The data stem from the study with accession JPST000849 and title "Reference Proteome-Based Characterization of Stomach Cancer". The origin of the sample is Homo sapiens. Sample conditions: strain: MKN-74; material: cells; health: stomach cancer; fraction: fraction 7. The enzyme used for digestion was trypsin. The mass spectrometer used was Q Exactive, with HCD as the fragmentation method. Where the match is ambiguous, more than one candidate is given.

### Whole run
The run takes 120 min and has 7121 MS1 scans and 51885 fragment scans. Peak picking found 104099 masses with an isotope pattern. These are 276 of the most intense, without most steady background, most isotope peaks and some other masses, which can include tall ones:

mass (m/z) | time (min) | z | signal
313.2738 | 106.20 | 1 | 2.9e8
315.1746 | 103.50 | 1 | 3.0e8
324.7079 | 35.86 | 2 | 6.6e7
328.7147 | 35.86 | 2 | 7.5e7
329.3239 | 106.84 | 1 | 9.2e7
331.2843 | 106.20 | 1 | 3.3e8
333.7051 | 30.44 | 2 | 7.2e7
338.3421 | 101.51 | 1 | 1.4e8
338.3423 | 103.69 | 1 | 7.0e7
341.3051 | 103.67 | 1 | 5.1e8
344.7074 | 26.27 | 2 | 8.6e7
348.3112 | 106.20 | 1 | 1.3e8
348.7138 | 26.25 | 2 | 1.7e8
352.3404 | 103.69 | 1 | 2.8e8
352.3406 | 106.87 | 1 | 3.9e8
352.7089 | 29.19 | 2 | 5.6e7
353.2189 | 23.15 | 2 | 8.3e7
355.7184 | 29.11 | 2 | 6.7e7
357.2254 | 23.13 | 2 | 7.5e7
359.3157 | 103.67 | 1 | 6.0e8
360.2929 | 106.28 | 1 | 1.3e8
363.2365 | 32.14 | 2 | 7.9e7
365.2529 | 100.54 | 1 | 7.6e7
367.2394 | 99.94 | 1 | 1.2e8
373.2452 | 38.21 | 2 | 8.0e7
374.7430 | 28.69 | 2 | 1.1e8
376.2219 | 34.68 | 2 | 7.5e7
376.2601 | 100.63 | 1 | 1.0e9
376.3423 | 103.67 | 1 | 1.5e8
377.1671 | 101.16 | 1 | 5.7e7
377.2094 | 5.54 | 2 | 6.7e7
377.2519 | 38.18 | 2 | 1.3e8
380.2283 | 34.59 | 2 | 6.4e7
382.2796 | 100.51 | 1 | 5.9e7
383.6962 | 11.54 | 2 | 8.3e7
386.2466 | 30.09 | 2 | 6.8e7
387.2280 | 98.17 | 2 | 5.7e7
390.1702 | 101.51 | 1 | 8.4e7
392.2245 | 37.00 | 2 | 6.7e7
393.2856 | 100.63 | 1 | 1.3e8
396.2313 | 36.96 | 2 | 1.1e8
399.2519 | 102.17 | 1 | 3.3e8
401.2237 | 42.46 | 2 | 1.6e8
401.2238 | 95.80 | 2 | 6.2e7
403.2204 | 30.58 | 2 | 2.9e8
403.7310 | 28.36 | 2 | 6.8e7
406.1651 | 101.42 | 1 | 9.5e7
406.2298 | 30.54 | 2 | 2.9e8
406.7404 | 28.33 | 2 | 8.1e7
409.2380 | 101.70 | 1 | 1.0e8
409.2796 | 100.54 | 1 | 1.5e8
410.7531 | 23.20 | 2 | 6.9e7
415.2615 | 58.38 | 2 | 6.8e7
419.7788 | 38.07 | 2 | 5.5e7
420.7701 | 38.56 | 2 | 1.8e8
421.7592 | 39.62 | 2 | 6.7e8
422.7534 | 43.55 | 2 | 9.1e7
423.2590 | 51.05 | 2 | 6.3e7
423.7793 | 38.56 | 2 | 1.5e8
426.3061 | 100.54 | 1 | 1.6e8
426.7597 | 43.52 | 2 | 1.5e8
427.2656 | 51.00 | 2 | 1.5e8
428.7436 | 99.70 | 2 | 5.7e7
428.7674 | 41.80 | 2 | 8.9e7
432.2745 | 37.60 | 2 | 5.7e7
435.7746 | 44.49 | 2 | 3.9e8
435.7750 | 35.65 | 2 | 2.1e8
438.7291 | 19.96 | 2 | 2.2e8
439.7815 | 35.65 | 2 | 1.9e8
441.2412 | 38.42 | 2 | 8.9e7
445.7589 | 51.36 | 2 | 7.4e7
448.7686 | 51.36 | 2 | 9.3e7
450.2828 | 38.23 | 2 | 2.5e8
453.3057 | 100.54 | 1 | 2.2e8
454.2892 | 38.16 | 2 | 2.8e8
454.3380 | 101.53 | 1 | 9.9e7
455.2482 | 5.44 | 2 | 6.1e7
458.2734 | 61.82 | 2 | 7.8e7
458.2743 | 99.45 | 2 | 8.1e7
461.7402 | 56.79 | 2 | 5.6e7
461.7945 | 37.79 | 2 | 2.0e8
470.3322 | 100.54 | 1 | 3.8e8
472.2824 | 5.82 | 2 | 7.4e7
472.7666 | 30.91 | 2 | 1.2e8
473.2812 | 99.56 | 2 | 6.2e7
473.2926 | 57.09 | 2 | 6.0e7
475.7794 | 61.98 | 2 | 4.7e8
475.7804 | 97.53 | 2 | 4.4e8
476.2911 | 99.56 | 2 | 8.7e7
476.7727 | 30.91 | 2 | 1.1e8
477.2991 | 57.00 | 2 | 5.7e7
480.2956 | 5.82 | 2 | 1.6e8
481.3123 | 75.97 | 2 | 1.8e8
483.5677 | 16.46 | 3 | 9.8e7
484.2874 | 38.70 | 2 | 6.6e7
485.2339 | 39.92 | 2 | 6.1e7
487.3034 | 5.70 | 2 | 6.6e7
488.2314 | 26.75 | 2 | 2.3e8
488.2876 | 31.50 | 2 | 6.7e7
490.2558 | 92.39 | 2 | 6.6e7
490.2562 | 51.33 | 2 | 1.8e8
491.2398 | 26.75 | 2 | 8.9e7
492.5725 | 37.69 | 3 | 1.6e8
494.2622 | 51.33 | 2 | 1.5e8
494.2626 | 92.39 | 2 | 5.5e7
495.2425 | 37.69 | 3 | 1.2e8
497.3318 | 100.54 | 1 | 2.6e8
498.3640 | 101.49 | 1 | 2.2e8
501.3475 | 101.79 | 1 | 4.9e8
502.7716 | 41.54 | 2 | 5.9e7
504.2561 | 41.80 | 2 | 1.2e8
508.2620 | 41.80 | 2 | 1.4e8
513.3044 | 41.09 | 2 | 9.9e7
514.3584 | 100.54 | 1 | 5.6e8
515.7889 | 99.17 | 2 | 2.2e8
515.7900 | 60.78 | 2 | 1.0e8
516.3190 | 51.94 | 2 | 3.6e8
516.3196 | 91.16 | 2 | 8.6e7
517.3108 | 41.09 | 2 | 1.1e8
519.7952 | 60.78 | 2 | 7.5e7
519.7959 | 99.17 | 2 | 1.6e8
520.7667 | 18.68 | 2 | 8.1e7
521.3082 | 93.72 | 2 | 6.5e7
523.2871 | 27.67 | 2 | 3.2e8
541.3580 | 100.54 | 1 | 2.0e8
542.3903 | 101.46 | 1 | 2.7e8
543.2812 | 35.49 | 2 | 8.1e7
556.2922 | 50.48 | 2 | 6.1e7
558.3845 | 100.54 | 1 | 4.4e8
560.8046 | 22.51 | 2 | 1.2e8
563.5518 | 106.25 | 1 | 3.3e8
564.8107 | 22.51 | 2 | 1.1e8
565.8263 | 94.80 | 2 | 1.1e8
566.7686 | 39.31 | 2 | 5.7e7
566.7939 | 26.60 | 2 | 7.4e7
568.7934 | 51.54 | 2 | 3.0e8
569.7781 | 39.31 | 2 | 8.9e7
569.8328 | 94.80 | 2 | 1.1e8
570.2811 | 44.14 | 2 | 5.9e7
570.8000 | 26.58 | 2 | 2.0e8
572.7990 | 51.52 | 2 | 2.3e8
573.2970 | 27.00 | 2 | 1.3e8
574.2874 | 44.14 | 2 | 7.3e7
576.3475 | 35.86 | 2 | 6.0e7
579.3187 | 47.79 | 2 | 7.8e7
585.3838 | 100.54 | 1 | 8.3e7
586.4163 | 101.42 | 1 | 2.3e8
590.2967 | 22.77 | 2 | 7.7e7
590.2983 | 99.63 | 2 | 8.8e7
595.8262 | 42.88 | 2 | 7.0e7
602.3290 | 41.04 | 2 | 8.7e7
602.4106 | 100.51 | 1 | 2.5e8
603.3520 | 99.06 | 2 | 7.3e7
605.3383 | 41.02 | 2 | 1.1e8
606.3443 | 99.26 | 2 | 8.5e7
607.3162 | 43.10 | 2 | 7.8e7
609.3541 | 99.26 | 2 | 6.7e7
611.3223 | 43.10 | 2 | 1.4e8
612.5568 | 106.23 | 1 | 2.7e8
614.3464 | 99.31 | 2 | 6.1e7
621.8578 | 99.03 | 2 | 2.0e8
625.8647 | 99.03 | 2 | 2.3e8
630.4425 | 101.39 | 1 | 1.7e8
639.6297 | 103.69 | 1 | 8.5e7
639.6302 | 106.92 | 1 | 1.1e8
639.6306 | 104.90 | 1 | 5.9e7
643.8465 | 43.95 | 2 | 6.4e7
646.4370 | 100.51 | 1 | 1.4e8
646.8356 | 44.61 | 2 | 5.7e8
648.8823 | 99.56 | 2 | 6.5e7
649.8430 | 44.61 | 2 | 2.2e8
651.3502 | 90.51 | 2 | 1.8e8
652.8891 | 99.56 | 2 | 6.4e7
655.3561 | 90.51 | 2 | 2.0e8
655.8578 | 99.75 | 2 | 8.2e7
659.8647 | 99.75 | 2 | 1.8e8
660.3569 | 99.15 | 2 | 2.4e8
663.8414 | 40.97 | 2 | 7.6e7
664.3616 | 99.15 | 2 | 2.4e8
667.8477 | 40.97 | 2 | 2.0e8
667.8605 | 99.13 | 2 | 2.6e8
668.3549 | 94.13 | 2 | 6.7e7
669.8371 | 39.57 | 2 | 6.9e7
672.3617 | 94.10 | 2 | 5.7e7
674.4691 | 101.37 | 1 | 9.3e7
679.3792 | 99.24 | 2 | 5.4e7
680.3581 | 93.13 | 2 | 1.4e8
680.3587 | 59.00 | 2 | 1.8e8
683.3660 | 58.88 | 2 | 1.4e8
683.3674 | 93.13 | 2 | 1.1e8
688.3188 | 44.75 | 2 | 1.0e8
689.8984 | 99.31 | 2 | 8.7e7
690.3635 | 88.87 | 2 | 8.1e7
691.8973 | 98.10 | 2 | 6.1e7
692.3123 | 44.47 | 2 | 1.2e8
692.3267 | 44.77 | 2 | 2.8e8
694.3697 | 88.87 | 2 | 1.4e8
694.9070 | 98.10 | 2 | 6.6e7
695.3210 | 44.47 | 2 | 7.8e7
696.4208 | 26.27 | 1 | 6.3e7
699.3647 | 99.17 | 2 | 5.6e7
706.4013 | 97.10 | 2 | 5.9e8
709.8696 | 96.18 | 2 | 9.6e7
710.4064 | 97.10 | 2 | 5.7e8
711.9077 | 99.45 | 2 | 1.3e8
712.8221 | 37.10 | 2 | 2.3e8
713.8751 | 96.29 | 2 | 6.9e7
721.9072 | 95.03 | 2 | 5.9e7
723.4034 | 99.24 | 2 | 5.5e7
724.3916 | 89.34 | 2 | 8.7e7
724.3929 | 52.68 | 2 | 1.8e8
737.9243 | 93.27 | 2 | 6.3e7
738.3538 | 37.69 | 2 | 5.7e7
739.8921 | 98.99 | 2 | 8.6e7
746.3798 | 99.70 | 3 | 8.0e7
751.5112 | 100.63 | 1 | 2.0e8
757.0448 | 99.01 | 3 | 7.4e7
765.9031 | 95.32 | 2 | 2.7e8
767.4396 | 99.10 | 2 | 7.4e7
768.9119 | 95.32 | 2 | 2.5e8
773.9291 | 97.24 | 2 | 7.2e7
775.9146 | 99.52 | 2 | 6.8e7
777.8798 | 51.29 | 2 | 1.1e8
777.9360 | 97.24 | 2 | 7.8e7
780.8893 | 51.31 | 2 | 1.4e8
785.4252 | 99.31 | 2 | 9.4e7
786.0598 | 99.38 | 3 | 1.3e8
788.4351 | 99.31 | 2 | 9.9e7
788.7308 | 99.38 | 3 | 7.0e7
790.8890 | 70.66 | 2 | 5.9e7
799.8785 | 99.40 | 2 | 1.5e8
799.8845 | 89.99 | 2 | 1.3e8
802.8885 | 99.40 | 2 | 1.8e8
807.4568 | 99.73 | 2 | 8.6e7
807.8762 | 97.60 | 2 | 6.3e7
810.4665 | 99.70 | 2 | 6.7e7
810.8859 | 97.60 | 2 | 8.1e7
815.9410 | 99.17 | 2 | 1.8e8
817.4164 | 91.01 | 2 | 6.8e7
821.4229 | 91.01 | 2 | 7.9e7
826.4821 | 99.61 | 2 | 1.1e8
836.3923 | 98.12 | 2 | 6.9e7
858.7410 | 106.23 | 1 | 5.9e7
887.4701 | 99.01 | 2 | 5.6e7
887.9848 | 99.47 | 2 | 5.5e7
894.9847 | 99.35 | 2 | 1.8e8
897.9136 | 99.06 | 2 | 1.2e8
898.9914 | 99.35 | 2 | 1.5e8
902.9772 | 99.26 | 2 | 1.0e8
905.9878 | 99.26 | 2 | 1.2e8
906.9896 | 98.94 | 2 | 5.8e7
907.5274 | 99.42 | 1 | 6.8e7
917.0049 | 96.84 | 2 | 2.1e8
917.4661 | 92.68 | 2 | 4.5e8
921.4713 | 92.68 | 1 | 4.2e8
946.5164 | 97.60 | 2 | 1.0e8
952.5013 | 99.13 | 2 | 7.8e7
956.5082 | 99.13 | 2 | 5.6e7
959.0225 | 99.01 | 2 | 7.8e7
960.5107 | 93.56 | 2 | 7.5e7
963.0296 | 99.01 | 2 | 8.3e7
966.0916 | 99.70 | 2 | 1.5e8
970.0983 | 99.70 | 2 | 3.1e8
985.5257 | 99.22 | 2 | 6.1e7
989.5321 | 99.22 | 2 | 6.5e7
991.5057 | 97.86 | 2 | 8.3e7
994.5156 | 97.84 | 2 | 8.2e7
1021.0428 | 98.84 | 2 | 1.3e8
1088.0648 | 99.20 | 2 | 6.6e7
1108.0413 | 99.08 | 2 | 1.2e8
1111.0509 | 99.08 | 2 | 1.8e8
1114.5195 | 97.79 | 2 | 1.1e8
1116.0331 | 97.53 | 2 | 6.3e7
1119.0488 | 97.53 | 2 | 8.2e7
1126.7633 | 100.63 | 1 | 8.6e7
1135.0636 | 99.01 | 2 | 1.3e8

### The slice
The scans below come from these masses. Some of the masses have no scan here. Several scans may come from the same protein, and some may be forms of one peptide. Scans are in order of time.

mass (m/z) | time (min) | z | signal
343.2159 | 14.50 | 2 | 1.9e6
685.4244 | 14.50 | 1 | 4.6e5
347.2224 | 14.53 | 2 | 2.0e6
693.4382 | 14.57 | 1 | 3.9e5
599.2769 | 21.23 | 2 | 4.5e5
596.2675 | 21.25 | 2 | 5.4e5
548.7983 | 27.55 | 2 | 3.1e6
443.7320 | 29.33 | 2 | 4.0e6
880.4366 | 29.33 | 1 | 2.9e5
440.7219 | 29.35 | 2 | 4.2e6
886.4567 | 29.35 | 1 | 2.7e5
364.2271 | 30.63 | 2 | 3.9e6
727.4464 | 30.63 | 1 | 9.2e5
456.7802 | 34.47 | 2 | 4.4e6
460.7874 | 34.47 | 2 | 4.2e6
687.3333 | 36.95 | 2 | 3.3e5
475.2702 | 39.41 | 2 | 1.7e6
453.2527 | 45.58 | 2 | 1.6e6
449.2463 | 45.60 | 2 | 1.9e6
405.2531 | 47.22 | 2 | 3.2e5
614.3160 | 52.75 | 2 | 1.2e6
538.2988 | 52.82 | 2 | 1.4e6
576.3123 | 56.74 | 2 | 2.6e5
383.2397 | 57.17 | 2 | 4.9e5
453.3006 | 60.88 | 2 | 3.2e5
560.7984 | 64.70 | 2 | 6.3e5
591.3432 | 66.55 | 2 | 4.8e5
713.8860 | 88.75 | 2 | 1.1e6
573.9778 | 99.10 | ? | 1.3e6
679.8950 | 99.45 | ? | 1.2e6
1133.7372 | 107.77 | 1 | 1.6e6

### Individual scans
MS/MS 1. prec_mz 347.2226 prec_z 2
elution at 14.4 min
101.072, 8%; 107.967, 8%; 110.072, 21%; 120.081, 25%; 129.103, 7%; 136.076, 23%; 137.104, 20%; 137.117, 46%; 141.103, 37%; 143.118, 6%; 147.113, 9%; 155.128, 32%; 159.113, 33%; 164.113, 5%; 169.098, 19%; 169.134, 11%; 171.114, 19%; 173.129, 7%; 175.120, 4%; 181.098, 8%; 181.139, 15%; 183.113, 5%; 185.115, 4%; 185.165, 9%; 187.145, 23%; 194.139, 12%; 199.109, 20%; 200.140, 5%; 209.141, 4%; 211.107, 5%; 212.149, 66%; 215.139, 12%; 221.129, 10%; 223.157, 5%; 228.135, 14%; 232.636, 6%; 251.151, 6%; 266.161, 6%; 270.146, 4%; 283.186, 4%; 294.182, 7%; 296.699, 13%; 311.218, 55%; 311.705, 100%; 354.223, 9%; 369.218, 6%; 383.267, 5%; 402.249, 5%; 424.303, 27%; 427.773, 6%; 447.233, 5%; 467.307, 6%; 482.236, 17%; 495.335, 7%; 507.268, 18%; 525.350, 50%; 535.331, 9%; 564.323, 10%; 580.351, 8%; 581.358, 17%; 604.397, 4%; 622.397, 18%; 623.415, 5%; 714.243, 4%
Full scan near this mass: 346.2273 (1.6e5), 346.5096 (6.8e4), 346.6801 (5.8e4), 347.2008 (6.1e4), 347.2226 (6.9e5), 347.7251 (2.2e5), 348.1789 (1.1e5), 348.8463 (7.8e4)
Interpreted peaks: 137.117 = y1-H2O, 141.103 = a2, 155.128 = y1, 169.098 = b2, 171.114 = internal-PT-CO, 181.098 = internal-PT-H2O, 187.145 = internal-TI-CO, 194.139 = y2-H2O, 199.109 = internal-PT, 212.149 = y2, 215.139 = internal-TI, 270.146 = b3, 311.218 = y3, 311.705 = y6 2+, 424.303 = y4, 525.350 = y5, 604.397 = y6-H2O
Sequence: APTIVGK[+8.0142] (0.99)
From: Dolichyl-diphosphooligosaccharide--protein glycosyltransferase 48 kDa subunit (DDOST, P39656)

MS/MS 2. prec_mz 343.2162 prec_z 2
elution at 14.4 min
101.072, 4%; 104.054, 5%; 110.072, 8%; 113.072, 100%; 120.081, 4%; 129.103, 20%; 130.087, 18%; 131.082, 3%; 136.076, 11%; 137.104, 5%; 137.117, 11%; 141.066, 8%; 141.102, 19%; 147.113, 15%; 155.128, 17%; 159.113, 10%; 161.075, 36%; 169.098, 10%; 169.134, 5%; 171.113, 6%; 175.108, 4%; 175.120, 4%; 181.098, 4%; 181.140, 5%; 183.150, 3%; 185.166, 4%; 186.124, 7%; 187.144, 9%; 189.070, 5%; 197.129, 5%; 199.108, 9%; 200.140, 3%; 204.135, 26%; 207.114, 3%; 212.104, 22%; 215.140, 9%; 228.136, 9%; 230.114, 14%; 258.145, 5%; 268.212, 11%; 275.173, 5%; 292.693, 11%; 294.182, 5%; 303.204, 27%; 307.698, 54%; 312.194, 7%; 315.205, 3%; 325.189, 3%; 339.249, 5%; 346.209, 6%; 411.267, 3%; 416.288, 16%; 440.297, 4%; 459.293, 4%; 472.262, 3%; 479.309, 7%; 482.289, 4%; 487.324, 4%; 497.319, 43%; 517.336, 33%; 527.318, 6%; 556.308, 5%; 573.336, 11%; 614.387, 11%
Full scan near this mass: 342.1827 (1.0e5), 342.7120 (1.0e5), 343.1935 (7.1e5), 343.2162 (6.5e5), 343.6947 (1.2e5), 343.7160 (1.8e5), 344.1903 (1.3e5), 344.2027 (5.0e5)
Against scan 1, this peptide measures about 8.01 Da lighter. Recurring here: that scan's b2. Shifted by that mass: that scan's y1 to 147.113, y2 to 204.135, y3 to 303.204, y4 to 416.288, y5 to 517.336.
Interpreted peaks: 129.103 = y1-H2O, 130.087 = y1-NH3, 141.102 = a2, 147.113 = y1, 169.098 = b2, 186.124 = y2-H2O, 204.135 = y2, 294.182 = internal-PTI-H2O, 303.204 = y3, 307.698 = y6 2+, 312.194 = internal-PTI, 416.288 = y4, 517.336 = y5, 614.387 = y6
Sequence: APTIVGK (0.99)
From: Dolichyl-diphosphooligosaccharide--protein glycosyltransferase 48 kDa subunit (DDOST, P39656)

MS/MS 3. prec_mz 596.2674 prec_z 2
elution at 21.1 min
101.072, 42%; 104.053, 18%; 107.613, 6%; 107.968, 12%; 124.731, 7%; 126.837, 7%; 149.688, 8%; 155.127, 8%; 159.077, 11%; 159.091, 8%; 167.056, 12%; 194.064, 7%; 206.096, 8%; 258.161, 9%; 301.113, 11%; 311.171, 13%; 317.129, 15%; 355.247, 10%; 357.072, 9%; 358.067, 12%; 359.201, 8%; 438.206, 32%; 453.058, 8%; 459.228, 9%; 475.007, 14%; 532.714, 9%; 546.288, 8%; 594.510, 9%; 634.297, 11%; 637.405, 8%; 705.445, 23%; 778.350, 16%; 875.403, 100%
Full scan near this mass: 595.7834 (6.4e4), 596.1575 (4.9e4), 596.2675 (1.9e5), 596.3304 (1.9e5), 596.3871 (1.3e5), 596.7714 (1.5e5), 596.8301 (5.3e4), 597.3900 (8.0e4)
Interpreted peaks: 101.072 = imm Q, 104.053 = imm M, 317.129 = b3, 359.201 = y3, 438.206 = y9 2+, 634.297 = y6, 778.350 = y8, 875.403 = y9
Sequence: MGQPGSGSMPSR (0.90)
From: Ataxin-2 (ATXN2, Q99700)

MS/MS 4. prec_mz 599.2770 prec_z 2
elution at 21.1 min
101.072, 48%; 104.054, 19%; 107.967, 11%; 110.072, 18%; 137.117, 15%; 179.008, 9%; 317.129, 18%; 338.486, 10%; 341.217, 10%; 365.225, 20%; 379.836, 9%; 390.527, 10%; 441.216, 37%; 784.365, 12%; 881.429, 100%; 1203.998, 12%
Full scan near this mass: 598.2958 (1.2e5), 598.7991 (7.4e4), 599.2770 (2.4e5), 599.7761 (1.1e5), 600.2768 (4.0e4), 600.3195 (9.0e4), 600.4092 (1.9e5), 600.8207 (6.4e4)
Relative to scan 3, the neutral mass is about 6.02 Da heavier. Shared peaks include scan 3's b3. Shifted by that mass, divided by the ion's charge: scan 3's y3 to 365.225, y8 to 784.365, y9 to 881.429, y9 2+ to 441.216.
Interpreted peaks: 101.072 = imm Q, 104.054 = imm M, 317.129 = b3, 365.225 = y3, 441.216 = y9 2+, 784.365 = y8, 881.429 = y9
Sequence: MGQPGSGSMPSR[+6.0201] (0.85)
From: Ataxin-2 (ATXN2, Q99700)

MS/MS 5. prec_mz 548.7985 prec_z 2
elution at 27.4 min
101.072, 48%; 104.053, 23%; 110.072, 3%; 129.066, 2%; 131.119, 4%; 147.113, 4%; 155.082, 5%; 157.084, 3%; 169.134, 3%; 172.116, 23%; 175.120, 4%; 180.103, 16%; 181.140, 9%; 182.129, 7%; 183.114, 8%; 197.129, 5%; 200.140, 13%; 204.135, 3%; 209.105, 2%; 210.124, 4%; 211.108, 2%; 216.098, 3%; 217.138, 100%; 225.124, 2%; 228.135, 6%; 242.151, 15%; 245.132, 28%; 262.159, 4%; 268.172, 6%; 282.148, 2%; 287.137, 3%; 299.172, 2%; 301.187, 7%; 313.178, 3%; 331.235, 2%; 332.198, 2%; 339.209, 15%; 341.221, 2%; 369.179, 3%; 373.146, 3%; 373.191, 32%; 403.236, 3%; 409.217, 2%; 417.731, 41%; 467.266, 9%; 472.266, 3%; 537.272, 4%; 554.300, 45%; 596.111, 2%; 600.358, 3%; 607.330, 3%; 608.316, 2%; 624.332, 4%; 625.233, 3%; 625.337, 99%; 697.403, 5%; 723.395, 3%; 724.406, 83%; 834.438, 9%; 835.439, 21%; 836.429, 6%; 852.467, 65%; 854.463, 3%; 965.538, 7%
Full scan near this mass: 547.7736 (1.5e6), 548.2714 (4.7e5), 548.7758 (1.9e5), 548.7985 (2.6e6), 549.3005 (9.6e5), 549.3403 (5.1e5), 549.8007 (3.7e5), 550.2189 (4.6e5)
Interpreted peaks: 101.072 = imm Q, 104.053 = imm M, 181.140 = y1, 200.140 = internal-QV-CO, 216.098 = internal-SQ, 217.138 = a2, 228.135 = internal-QV, 242.151 = internal-LQ, 245.132 = b2, 268.172 = y2, 287.137 = internal-ASQ, 299.172 = internal-QVA, 339.209 = y3, 341.221 = internal-LQV, 373.191 = b3, 417.731 = y8-H2O 2+, 467.266 = y4, 537.272 = y5-NH3, 554.300 = y5, 607.330 = y6-H2O, 608.316 = y6-NH3, 625.337 = y6, 724.406 = y7, 835.439 = y8-NH3, 852.467 = y8
Sequence: MLQVASQASR[+6.0201] (0.99)
From: WW domain-binding protein 2 (WBP2, Q969T9)

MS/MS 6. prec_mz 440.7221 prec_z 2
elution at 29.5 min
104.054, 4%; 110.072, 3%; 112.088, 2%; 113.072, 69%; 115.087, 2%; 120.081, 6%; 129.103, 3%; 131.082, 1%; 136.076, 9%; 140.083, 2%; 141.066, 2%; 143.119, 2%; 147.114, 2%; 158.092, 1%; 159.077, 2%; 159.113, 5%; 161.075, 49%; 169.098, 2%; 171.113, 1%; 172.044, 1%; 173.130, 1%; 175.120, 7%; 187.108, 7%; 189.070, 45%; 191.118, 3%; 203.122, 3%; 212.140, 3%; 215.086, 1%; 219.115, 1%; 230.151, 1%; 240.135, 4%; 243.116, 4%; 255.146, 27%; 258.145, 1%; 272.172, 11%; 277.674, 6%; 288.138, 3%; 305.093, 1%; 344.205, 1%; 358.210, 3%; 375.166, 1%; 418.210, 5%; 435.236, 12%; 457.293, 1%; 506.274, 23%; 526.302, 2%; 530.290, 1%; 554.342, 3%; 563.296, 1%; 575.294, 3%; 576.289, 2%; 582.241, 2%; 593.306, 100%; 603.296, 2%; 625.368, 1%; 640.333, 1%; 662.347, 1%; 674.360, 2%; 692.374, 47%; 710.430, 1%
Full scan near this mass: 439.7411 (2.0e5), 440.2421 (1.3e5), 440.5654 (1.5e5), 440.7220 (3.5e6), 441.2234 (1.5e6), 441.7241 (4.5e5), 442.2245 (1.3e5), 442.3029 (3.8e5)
Interpreted peaks: 104.054 = imm M, 112.088 = imm R-NH3, 131.082 = internal-SA-CO, 136.076 = imm Y, 141.066 = internal-SA-H2O, 158.092 = y1-NH3, 159.077 = internal-SA, 159.113 = internal-VS-CO, 161.075 = a2, 169.098 = internal-VS-H2O, 175.120 = y1, 187.108 = internal-VS, 189.070 = b2, 240.135 = internal-VSA-H2O, 255.146 = y2-NH3, 258.145 = internal-VSA, 272.172 = y2, 288.138 = b3, 375.166 = b4, 418.210 = y3-NH3, 435.236 = y3, 506.274 = y4, 575.294 = y5-H2O, 593.306 = y5, 674.360 = y6-H2O, 692.374 = y6
Sequence: GMVSAYPR (0.99)
From: DNA replication licensing factor MCM4 (MCM4, P33991)

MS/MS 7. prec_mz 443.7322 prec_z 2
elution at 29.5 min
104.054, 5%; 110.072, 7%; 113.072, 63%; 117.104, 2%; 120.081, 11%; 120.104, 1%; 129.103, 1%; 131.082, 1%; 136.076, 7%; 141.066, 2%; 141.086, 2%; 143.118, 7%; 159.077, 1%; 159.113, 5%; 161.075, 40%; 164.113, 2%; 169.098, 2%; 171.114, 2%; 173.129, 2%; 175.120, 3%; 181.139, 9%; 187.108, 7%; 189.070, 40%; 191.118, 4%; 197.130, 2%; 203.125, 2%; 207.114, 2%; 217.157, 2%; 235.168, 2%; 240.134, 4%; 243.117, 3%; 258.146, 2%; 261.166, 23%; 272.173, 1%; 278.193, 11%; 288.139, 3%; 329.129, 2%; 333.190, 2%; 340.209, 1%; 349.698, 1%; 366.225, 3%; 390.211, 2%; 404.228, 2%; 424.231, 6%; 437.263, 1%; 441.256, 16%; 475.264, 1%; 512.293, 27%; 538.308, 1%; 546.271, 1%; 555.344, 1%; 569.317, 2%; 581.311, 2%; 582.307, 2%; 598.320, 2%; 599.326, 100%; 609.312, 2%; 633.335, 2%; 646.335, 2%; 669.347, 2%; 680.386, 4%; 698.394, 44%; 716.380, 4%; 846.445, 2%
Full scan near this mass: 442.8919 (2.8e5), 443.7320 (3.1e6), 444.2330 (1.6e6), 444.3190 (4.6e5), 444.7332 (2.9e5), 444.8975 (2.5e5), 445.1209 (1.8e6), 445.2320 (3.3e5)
Against scan 6, the neutral mass is about 6.02 Da heavier. Recurring here: scan 6's b2 and b3. Moved by the same mass: that scan's y1 to 181.139, y2 to 278.193, y3 to 441.256, y4 to 512.293, y5 to 599.326.
Interpreted peaks: 104.054 = imm M, 131.082 = internal-SA-CO, 136.076 = imm Y, 141.066 = internal-SA-H2O, 159.077 = internal-SA, 159.113 = internal-VS-CO, 161.075 = a2, 164.113 = y1-NH3, 169.098 = internal-VS-H2O, 181.139 = y1, 187.108 = internal-VS, 189.070 = b2, 240.134 = internal-VSA-H2O, 258.146 = internal-VSA, 261.166 = y2-NH3, 278.193 = y2, 288.139 = b3, 349.698 = y6 2+, 424.231 = y3-NH3, 441.256 = y3, 512.293 = y4, 581.311 = y5-H2O, 599.326 = y5, 680.386 = y6-H2O, 698.394 = y6
Sequence: GMVSAYPR[+6.0201] (0.99)
From: DNA replication licensing factor MCM4 (MCM4, P33991)

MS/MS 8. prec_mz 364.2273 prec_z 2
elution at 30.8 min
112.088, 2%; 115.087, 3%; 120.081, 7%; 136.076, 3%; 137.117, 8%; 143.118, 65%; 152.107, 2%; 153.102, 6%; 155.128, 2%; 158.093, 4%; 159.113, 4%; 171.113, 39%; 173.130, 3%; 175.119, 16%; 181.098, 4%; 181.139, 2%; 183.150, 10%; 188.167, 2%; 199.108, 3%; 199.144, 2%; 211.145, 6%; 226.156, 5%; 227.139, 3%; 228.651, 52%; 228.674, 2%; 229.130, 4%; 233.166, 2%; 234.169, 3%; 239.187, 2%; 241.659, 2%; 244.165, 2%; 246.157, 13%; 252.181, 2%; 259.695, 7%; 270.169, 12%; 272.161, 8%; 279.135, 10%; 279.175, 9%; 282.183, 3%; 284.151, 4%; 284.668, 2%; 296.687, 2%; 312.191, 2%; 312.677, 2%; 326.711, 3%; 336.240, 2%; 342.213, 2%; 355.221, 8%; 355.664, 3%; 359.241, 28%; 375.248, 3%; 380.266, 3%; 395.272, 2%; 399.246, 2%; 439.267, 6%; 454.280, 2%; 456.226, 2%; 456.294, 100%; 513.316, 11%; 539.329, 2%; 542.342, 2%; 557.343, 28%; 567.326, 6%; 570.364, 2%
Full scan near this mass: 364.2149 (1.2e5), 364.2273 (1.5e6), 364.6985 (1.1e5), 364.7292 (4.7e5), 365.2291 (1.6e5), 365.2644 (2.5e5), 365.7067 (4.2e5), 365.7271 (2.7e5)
Interpreted peaks: 112.088 = imm R-NH3, 143.118 = a2, 153.102 = b2-H2O, 158.093 = y1-NH3, 171.113 = b2, 175.119 = y1, 181.098 = internal-TP-H2O, 183.150 = internal-PL-CO, 199.108 = internal-TP, 211.145 = internal-PL, 228.651 = y4 2+, 229.130 = y2-NH3, 244.165 = a3, 246.157 = y2, 270.169 = y5-H2O 2+, 272.161 = b3, 279.175 = y5 2+, 282.183 = internal-PLA, 312.191 = internal-LTP, 326.711 = y6-H2O 2+, 342.213 = y3-NH3, 355.221 = p-H2O 2+, 359.241 = y3, 439.267 = y4-NH3, 456.294 = y4, 539.329 = y5-H2O, 557.343 = y5
Sequence: GLTPLAR (0.98)
From: Acetyl-CoA acetyltransferase, cytosolic (ACAT2, Q9BWD1)

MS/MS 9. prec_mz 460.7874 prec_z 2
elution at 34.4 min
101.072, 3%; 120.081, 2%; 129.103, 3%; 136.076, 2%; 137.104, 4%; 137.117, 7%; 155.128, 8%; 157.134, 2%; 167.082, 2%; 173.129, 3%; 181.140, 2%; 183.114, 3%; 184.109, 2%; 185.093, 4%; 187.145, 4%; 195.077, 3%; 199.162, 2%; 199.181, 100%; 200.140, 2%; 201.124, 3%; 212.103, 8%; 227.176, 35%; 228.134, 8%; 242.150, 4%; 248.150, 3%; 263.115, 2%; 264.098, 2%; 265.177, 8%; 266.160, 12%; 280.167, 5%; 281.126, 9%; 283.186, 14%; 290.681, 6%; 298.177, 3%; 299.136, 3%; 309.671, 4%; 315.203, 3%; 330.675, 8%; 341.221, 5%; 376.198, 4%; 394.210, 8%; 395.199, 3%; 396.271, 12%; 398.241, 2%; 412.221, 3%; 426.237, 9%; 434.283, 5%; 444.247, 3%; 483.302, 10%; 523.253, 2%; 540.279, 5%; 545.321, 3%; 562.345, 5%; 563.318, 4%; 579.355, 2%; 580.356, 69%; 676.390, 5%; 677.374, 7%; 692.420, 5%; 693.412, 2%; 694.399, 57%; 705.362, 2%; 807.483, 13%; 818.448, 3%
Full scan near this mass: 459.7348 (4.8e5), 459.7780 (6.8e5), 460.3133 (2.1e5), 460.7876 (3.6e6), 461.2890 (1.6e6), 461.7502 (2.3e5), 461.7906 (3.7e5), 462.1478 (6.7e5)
Interpreted peaks: 101.072 = imm Q, 137.117 = y1-H2O, 155.128 = y1, 167.082 = internal-PS-H2O, 173.129 = internal-SL-CO, 183.114 = internal-SL-H2O, 184.109 = internal-NP-CO, 185.093 = internal-PS, 199.181 = a2, 200.140 = internal-LN-CO, 201.124 = internal-SL, 212.103 = internal-NP, 227.176 = b2, 228.134 = internal-LN, 242.150 = internal-LQ, 265.177 = y2-H2O, 266.160 = y2-NH3, 280.167 = internal-PSL-H2O, 281.126 = internal-NPS-H2O, 283.186 = y2, 290.681 = y5 2+, 298.177 = internal-PSL, 299.136 = internal-NPS, 341.221 = b3, 396.271 = y3, 412.221 = internal-LNPS, 426.237 = internal-PSLQ, 483.302 = y4, 562.345 = y5-H2O, 580.356 = y5, 676.390 = y6-H2O, 677.374 = y6-NH3, 694.399 = y6, 807.483 = y7
Sequence: LLNPSLQK[+8.0142] (0.99)
From: Exportin-5 (XPO5, Q9HAV4)

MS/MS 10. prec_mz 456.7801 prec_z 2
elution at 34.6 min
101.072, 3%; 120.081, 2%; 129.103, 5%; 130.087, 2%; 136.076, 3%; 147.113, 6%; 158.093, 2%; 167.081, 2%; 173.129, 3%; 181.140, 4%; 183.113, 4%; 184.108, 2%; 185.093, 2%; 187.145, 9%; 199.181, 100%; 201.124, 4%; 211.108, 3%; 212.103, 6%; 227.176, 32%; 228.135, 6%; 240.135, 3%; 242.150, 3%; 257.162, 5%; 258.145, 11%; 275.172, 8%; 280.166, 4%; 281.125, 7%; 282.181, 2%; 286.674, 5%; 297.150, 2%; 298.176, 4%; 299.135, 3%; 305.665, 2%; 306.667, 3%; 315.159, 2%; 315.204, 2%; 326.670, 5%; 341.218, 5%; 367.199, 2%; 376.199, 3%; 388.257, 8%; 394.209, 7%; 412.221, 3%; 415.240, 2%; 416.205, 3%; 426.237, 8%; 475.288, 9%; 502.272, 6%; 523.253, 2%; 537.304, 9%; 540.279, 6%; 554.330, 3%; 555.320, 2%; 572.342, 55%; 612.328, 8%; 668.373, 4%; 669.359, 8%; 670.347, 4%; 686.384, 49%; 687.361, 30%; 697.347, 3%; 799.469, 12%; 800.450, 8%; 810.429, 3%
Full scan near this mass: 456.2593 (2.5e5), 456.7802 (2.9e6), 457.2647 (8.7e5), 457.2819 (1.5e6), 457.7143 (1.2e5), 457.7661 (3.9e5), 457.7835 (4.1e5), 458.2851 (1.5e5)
Compared with scan 9, the neutral mass is about 8.01 Da lighter. Recurring here: that scan's b2 and b3. Moved by the same mass: scan 9's y1 to 147.113, y2 to 275.172, y3 to 388.257, y4 to 475.288, y5 to 572.342.
Interpreted peaks: 101.072 = imm Q, 129.103 = y1-H2O, 130.087 = y1-NH3, 147.113 = y1, 167.081 = internal-PS-H2O, 173.129 = internal-SL-CO, 183.113 = internal-SL-H2O, 184.108 = internal-NP-CO, 185.093 = internal-PS, 199.181 = a2, 201.124 = internal-SL, 212.103 = internal-NP, 227.176 = b2, 228.135 = internal-LN, 242.150 = internal-LQ, 257.162 = y2-H2O, 258.145 = y2-NH3, 275.172 = y2, 280.166 = internal-PSL-H2O, 281.125 = internal-NPS-H2O, 286.674 = y5 2+, 298.176 = internal-PSL, 299.135 = internal-NPS, 341.218 = b3, 388.257 = y3, 412.221 = internal-LNPS, 426.237 = internal-PSLQ, 475.288 = y4, 554.330 = y5-H2O, 555.320 = y5-NH3, 572.342 = y5, 668.373 = y6-H2O, 669.359 = y6-NH3, 686.384 = y6, 799.469 = y7
Sequence: LLNPSLQK (0.99)
From: Exportin-5 (XPO5, Q9HAV4)

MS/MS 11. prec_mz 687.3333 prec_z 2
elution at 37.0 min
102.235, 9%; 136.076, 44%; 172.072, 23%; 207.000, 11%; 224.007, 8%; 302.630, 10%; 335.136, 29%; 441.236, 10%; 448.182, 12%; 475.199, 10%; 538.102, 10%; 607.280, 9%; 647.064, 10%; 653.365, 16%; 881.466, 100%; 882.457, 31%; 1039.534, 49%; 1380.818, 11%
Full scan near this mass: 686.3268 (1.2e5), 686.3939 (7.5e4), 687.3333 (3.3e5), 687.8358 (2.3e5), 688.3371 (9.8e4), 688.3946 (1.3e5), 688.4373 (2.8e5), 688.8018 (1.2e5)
Interpreted peaks: 136.076 = imm Y, 172.072 = b2, 335.136 = b3, 441.236 = y8 2+, 475.199 = b5-H2O, 653.365 = y6, 881.466 = y8, 1039.534 = y10
Sequence: NGYGTPMTSNAVR[+6.0201] (0.85)
From: Junctional adhesion molecule A (F11R, Q9Y624)

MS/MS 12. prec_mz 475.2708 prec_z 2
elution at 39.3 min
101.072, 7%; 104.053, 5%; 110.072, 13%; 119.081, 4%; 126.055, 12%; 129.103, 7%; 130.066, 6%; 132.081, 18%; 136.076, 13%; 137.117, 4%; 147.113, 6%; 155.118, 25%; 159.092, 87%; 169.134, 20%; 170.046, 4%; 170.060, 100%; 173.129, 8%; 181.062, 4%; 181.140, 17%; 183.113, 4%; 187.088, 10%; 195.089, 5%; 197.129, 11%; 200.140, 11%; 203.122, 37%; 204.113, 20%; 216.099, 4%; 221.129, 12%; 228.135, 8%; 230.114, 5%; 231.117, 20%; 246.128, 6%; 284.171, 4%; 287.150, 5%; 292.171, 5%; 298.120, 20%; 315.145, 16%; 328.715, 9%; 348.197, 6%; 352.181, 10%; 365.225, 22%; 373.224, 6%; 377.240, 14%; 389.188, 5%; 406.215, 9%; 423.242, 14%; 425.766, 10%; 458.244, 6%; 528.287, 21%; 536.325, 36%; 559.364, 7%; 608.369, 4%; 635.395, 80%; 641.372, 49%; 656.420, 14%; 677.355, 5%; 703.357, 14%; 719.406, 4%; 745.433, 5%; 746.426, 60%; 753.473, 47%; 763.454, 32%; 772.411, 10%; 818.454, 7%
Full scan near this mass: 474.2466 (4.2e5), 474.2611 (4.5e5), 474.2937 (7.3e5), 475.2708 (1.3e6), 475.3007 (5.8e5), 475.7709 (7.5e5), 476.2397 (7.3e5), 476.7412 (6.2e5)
Interpreted peaks: 101.072 = imm Q, 159.092 = imm W, 181.140 = y1, 287.150 = a2, 292.171 = y2-NH3, 298.120 = b2-NH3, 315.145 = b2, 406.215 = y3-NH3, 423.242 = y3, 536.325 = y4, 635.395 = y5, 746.426 = y6-NH3, 763.454 = y6
Sequence: WQVINQR[+6.0201] (0.99)
From: Exportin-5 (XPO5, Q9HAV4)

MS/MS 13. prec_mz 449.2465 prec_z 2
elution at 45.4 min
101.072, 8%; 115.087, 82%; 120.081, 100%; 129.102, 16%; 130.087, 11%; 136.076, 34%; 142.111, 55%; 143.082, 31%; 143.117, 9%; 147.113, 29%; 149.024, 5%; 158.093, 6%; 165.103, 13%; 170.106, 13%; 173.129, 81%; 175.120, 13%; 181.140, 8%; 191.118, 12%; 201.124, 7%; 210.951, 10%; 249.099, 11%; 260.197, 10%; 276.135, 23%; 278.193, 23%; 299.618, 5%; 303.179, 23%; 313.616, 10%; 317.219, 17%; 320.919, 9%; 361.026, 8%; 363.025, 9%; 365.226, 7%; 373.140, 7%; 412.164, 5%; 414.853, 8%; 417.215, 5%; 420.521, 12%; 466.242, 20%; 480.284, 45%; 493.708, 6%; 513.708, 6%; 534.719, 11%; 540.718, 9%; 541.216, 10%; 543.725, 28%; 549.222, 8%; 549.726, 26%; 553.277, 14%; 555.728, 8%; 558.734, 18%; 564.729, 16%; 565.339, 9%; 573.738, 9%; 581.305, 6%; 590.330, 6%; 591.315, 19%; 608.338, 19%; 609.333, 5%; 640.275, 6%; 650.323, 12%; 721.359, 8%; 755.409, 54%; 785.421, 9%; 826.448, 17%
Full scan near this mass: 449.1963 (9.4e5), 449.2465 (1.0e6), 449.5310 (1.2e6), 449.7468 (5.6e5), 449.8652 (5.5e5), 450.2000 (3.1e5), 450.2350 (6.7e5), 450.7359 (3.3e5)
Interpreted peaks: 101.072 = imm Q, 115.087 = a2, 120.081 = imm F, 129.102 = y1-H2O, 130.087 = y1-NH3, 136.076 = imm Y, 143.082 = b2, 147.113 = y1, 260.197 = y2, 276.135 = internal-FQ, 317.219 = y3, 480.284 = y4, 591.315 = y5-NH3, 608.338 = y5, 755.409 = y6, 826.448 = y7
Sequence: AAFQYGIK (0.99)
From: Protein Red (IK, Q13123)

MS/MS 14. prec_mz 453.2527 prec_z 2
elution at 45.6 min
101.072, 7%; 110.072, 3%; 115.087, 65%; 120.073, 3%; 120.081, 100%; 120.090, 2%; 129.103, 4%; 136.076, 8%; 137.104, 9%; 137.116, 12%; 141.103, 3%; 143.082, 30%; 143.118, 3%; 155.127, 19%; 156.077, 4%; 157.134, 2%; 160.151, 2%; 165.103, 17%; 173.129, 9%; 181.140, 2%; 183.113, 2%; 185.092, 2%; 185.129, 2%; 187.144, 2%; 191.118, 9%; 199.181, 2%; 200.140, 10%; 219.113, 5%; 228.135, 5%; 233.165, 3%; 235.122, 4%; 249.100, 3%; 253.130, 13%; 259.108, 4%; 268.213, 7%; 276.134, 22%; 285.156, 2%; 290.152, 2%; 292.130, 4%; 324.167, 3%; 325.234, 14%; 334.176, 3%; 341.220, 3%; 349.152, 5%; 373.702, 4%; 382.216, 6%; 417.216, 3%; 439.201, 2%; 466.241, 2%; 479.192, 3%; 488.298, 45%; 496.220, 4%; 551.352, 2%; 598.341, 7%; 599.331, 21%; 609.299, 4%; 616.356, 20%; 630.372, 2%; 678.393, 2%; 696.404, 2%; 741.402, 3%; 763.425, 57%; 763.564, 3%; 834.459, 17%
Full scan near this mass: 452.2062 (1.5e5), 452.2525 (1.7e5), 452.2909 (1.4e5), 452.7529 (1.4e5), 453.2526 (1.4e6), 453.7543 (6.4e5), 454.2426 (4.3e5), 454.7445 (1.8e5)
Against scan 13, this peptide measures about 8.01 Da heavier. The peaks in common include scan 13's b2. Shifted by that mass: that scan's y1 to 155.127, y2 to 268.213, y3 to 325.234, y4 to 488.298, y5 to 616.356.
Interpreted peaks: 101.072 = imm Q, 115.087 = a2, 120.081 = imm F, 136.076 = imm Y, 137.116 = y1-H2O, 143.082 = b2, 155.127 = y1, 191.118 = internal-AF-CO, 219.113 = internal-AF, 268.213 = y2, 276.134 = internal-FQ, 290.152 = b3, 292.130 = internal-QY, 325.234 = y3, 334.176 = internal-YGI, 349.152 = internal-QYG, 373.702 = y6-NH3 2+, 382.216 = y6 2+, 439.201 = internal-FQY, 488.298 = y4, 496.220 = internal-FQYG, 599.331 = y5-NH3, 616.356 = y5, 763.425 = y6, 834.459 = y7
Sequence: AAFQYGIK[+8.0142] (0.99)
From: Protein Red (IK, Q13123)

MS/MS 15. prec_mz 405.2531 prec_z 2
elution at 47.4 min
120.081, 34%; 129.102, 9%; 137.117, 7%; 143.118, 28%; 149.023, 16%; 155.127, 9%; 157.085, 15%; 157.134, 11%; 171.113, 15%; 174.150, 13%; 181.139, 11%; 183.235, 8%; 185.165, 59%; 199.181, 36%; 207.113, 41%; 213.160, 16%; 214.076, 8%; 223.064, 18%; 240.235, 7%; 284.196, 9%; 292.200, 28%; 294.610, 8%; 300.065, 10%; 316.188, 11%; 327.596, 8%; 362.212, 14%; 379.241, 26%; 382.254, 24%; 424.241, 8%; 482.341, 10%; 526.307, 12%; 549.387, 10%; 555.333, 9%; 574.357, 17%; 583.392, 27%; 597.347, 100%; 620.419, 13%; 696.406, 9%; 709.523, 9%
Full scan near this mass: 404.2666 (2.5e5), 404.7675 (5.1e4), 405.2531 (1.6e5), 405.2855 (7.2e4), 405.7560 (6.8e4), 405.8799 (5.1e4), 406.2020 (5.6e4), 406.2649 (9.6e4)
Interpreted peaks: 120.081 = imm F, 143.118 = internal-VA-CO, 171.113 = internal-VA, 181.139 = y1, 185.165 = a2, 213.160 = b2, 284.196 = b3, 362.212 = y3-NH3, 379.241 = y3, 526.307 = y4, 597.347 = y5, 696.406 = y6
Sequence: LVAFPTR[+6.0201] (0.99)
From: Guided entry of tail-anchored proteins factor 1 (GET1, O00258)

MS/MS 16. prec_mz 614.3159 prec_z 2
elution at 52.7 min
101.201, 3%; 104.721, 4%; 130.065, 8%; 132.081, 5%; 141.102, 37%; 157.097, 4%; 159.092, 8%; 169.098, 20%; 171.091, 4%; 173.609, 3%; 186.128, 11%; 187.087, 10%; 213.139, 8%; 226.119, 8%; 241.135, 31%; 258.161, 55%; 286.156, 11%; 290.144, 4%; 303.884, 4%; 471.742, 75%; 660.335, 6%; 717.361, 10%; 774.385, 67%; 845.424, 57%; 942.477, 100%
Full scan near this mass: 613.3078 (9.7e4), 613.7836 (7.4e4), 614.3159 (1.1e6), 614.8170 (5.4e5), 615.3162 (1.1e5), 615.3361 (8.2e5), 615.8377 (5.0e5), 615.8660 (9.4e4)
Interpreted peaks: 141.102 = internal-PA-CO, 159.092 = imm W, 169.098 = internal-PA, 226.119 = internal-PAG, 258.161 = a2, 286.156 = b2, 471.742 = y10 2+, 717.361 = y7, 774.385 = y8, 845.424 = y9, 942.477 = y10
Sequence: WVPAGGSTGFSR[+6.0201] (0.90)
From: Protein enabled homolog (ENAH, Q8N8S7)

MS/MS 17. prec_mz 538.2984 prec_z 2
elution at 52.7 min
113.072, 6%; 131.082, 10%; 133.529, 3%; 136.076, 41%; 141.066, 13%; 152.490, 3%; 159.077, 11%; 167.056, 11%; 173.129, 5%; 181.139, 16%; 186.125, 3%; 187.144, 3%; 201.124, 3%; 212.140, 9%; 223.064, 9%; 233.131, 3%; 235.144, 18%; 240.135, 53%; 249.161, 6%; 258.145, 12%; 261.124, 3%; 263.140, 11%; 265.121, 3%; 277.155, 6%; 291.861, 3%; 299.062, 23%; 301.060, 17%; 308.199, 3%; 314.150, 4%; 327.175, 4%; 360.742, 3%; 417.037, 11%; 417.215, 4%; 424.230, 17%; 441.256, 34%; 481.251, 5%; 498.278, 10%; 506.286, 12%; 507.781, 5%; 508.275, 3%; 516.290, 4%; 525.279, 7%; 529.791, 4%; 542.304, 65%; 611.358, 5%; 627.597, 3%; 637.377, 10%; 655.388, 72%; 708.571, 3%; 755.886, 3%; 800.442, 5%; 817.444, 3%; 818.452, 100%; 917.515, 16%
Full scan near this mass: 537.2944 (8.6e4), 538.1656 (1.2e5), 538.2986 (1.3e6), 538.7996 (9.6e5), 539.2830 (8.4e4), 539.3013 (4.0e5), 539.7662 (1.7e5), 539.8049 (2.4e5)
Interpreted peaks: 131.082 = a2, 136.076 = imm Y, 141.066 = b2-H2O, 159.077 = b2, 173.129 = internal-TV-CO, 181.139 = y1, 201.124 = internal-TV, 240.135 = b3-H2O, 249.161 = internal-YL-CO, 258.145 = b3, 261.124 = internal-PY, 263.140 = y4-NH3 2+, 277.155 = internal-YL, 327.175 = y2-NH3, 424.230 = y3-NH3, 441.256 = y3, 525.279 = y4-NH3, 529.791 = p-NH3 2+, 542.304 = y4, 637.377 = y5-H2O, 655.388 = y5, 800.442 = y6-H2O, 818.452 = y6, 917.515 = y7
Sequence: GTVYLTPYR[+6.0201] (0.99)
From: WW domain-binding protein 2 (WBP2, Q969T9)

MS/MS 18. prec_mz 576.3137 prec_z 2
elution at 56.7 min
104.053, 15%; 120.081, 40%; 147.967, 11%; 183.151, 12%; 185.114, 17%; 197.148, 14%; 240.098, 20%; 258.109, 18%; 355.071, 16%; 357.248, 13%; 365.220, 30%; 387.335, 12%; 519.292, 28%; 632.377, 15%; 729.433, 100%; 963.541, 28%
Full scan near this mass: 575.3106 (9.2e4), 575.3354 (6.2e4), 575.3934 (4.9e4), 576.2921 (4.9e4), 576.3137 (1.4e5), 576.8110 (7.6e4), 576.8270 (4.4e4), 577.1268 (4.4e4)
Interpreted peaks: 120.081 = imm F, 258.109 = b3-H2O, 365.220 = y7 2+, 519.292 = y5, 632.377 = y6, 729.433 = y7, 963.541 = y9
Sequence: STSFPLSGPPR[+6.0201] (0.85)
From: Run domain Beclin-1-interacting and cysteine-rich domain-containing protein (RUBCN, Q92622)

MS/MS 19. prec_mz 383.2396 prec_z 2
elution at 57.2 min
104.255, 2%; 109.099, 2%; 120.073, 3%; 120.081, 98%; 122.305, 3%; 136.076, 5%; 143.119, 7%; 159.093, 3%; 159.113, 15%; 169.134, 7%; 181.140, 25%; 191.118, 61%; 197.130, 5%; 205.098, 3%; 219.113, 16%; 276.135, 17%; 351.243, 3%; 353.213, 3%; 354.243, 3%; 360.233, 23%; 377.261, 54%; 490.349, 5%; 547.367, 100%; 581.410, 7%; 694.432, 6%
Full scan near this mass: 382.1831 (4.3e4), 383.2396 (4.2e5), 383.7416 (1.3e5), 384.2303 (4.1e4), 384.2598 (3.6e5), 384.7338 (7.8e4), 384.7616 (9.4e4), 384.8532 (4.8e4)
Interpreted peaks: 120.081 = imm F, 169.134 = internal-PV-CO, 181.140 = y1, 191.118 = a2, 197.130 = internal-PV, 205.098 = internal-FG, 219.113 = b2, 276.135 = b3, 360.233 = y3-NH3, 377.261 = y3, 490.349 = y4, 547.367 = y5, 694.432 = y6
Sequence: AFGIPVR[+6.0201] (0.99)
From: Cyclin-dependent kinase 5 (CDK5, Q00535)

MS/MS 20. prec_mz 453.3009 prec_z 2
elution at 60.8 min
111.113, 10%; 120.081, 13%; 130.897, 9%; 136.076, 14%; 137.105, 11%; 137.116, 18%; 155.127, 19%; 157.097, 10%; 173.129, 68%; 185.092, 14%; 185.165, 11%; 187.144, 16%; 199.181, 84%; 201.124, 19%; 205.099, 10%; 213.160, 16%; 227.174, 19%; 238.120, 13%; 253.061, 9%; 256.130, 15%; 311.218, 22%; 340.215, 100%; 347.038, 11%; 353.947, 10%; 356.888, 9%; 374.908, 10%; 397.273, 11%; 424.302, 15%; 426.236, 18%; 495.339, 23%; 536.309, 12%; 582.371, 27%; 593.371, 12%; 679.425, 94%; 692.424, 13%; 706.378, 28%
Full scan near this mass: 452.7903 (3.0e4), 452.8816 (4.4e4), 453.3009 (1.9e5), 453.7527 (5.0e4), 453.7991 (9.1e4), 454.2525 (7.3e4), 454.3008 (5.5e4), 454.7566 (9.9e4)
Interpreted peaks: 137.116 = y1-H2O, 155.127 = y1, 157.097 = internal-GV, 185.092 = internal-PS, 199.181 = a2, 227.174 = b2, 238.120 = internal-PSA-H2O, 256.130 = internal-PSA, 311.218 = y3, 340.215 = y7 2+, 424.302 = y4, 426.236 = internal-PSALG, 495.339 = y5, 582.371 = y6, 679.425 = y7
Sequence: LLPSALGVK[+8.0142] (0.99)
From: Chromodomain-helicase-DNA-binding protein 3 (CHD3, Q12873)

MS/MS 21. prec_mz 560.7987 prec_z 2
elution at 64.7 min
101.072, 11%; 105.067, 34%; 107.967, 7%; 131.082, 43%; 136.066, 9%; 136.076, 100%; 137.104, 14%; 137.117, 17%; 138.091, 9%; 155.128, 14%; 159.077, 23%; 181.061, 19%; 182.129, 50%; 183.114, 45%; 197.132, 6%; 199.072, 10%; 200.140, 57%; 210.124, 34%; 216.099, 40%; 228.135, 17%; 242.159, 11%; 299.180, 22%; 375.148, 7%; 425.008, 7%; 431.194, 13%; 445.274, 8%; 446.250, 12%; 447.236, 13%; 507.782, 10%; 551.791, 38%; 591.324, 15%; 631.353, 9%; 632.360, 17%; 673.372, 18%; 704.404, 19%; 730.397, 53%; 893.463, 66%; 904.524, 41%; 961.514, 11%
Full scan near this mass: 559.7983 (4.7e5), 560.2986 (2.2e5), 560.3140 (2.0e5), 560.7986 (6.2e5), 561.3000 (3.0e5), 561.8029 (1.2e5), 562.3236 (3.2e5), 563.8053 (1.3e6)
Interpreted peaks: 101.072 = a1, 136.076 = imm Y, 137.117 = y1-H2O, 155.128 = y1, 200.140 = a2, 210.124 = b2-H2O, 228.135 = b2, 242.159 = y2, 299.180 = y3, 431.194 = b4-NH3, 446.250 = y4, 447.236 = y8 2+, 551.791 = p-H2O 2+, 673.372 = y6, 730.397 = y7, 893.463 = y8
Sequence: QVYGLNFGSK[+8.0142] (0.99)
From: Protein enabled homolog (ENAH, Q8N8S7)

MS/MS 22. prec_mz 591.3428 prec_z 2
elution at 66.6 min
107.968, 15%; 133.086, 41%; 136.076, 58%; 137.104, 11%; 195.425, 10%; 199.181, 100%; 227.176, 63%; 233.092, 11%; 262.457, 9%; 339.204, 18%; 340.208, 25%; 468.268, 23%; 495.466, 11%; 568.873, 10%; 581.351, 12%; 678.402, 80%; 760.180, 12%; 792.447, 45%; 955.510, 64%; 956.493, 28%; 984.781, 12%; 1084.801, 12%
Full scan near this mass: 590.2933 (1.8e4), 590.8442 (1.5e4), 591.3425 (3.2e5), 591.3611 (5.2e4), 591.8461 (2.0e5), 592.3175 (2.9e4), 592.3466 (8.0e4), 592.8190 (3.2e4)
Interpreted peaks: 136.076 = imm Y, 199.181 = a2, 227.176 = b2, 339.204 = internal-PLQ, 340.208 = y3, 468.268 = y4, 581.351 = y5, 678.402 = y6, 792.447 = y7, 955.510 = y8
Sequence: ILYNPLQGQK[+8.0142] (0.99)
From: CCN family member 1 (CCN1, O00622)

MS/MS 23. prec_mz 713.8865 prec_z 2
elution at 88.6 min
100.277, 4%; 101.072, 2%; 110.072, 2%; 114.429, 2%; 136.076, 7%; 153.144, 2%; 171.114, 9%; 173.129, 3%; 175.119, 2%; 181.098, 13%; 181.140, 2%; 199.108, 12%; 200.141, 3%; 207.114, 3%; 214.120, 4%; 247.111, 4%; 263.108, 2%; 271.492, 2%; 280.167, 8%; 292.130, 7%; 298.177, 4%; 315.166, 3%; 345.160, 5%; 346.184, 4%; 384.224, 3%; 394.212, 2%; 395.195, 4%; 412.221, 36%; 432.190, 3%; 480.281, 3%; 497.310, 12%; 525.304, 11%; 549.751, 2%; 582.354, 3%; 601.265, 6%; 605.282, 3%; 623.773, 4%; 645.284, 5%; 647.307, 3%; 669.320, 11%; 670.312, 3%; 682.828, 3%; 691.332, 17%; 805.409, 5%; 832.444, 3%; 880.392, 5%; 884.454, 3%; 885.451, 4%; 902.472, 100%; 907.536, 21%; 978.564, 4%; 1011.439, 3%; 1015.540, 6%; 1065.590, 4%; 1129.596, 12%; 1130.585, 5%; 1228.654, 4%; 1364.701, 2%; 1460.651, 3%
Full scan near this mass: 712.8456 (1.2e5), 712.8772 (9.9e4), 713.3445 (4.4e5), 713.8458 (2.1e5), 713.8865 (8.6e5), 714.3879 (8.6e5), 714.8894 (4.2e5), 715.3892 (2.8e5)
Interpreted peaks: 171.114 = a2, 175.119 = y1, 181.098 = b2-H2O, 199.108 = b2, 214.120 = internal-VN, 280.167 = b3-H2O, 298.177 = b3, 315.166 = internal-TVN, 346.184 = y3, 384.224 = a4, 394.212 = b4-H2O, 395.195 = b4-NH3, 412.221 = b4, 497.310 = a5, 525.304 = b5, 805.409 = y8, 884.454 = y9-H2O, 885.451 = y9-NH3, 902.472 = y9, 1129.596 = y11, 1228.654 = y12
Sequence: PTVNIPSSATIGNR (0.99)
From: Junctional adhesion molecule A (F11R, Q9Y624)

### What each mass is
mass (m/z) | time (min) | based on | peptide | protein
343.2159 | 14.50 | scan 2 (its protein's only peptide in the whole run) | APTIVGK | DDOST (rests on one peptide)
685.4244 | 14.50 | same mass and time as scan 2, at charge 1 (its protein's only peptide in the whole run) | APTIVGK | DDOST (rests on one peptide)
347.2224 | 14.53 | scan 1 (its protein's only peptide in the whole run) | APTIVGK[+8.0142] | DDOST (rests on one peptide)
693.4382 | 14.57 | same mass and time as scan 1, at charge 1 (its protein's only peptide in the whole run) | APTIVGK[+8.0142] | DDOST (rests on one peptide)
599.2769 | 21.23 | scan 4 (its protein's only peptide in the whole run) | MGQPGSGSMPSR[+6.0201] | ATXN2 (rests on one peptide)
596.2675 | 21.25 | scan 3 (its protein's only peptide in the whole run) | MGQPGSGSMPSR | ATXN2 (rests on one peptide)
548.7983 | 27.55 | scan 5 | MLQVASQASR[+6.0201] | WBP2
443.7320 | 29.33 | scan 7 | GMVSAYPR[+6.0201] | MCM4
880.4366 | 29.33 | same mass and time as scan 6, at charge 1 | GMVSAYPR | MCM4
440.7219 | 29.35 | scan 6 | GMVSAYPR | MCM4
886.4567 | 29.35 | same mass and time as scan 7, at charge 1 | GMVSAYPR[+6.0201] | MCM4
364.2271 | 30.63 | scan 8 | GLTPLAR | ACAT2
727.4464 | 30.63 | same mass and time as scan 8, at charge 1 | GLTPLAR | ACAT2
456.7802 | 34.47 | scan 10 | LLNPSLQK | XPO5
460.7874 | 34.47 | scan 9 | LLNPSLQK[+8.0142] | XPO5
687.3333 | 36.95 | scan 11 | NGYGTPMTSNAVR[+6.0201] | F11R
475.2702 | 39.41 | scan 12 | WQVINQR[+6.0201] | XPO5
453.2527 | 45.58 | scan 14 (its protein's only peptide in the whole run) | AAFQYGIK[+8.0142] | IK (rests on one peptide)
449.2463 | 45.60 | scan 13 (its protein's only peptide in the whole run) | AAFQYGIK | IK (rests on one peptide)
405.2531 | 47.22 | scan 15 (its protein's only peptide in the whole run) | LVAFPTR[+6.0201] | GET1 (rests on one peptide)
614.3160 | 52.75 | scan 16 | WVPAGGSTGFSR[+6.0201] | ENAH
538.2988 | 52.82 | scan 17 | GTVYLTPYR[+6.0201] | WBP2
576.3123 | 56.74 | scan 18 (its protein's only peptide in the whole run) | STSFPLSGPPR[+6.0201] | RUBCN (rests on one peptide)
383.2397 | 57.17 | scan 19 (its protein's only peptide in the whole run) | AFGIPVR[+6.0201] | CDK5 (rests on one peptide)
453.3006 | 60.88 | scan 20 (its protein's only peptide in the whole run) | LLPSALGVK[+8.0142] | CHD3 (rests on one peptide)
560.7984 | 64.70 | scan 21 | QVYGLNFGSK[+8.0142] | ENAH
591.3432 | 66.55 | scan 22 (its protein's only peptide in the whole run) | ILYNPLQGQK[+8.0142] | CCN1 (rests on one peptide)
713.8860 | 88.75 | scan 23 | PTVNIPSSATIGNR | F11R
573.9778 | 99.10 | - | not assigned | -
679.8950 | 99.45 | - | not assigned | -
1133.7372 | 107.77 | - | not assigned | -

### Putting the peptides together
- Scans 5 and 17: 2 peptides of WW domain-binding protein 2 (WBP2, Q969T9). These scans cover residues 48-56 and 126-135 of its 261 residues.
- Scans 9, 10 and 12: 2 peptides of Exportin-5 (XPO5, Q9HAV4). These scans cover residues 931-937 and 1133-1140 of its 1204 residues.
- Scans 11 and 23: 2 peptides of Junctional adhesion molecule A (F11R, Q9Y624). These scans cover residues 135-148 and 216-228 of its 299 residues.
- Scans 16 and 21: 2 peptides of Protein enabled homolog (ENAH, Q8N8S7). These scans cover residues 23-34 and 85-94 of its 591 residues.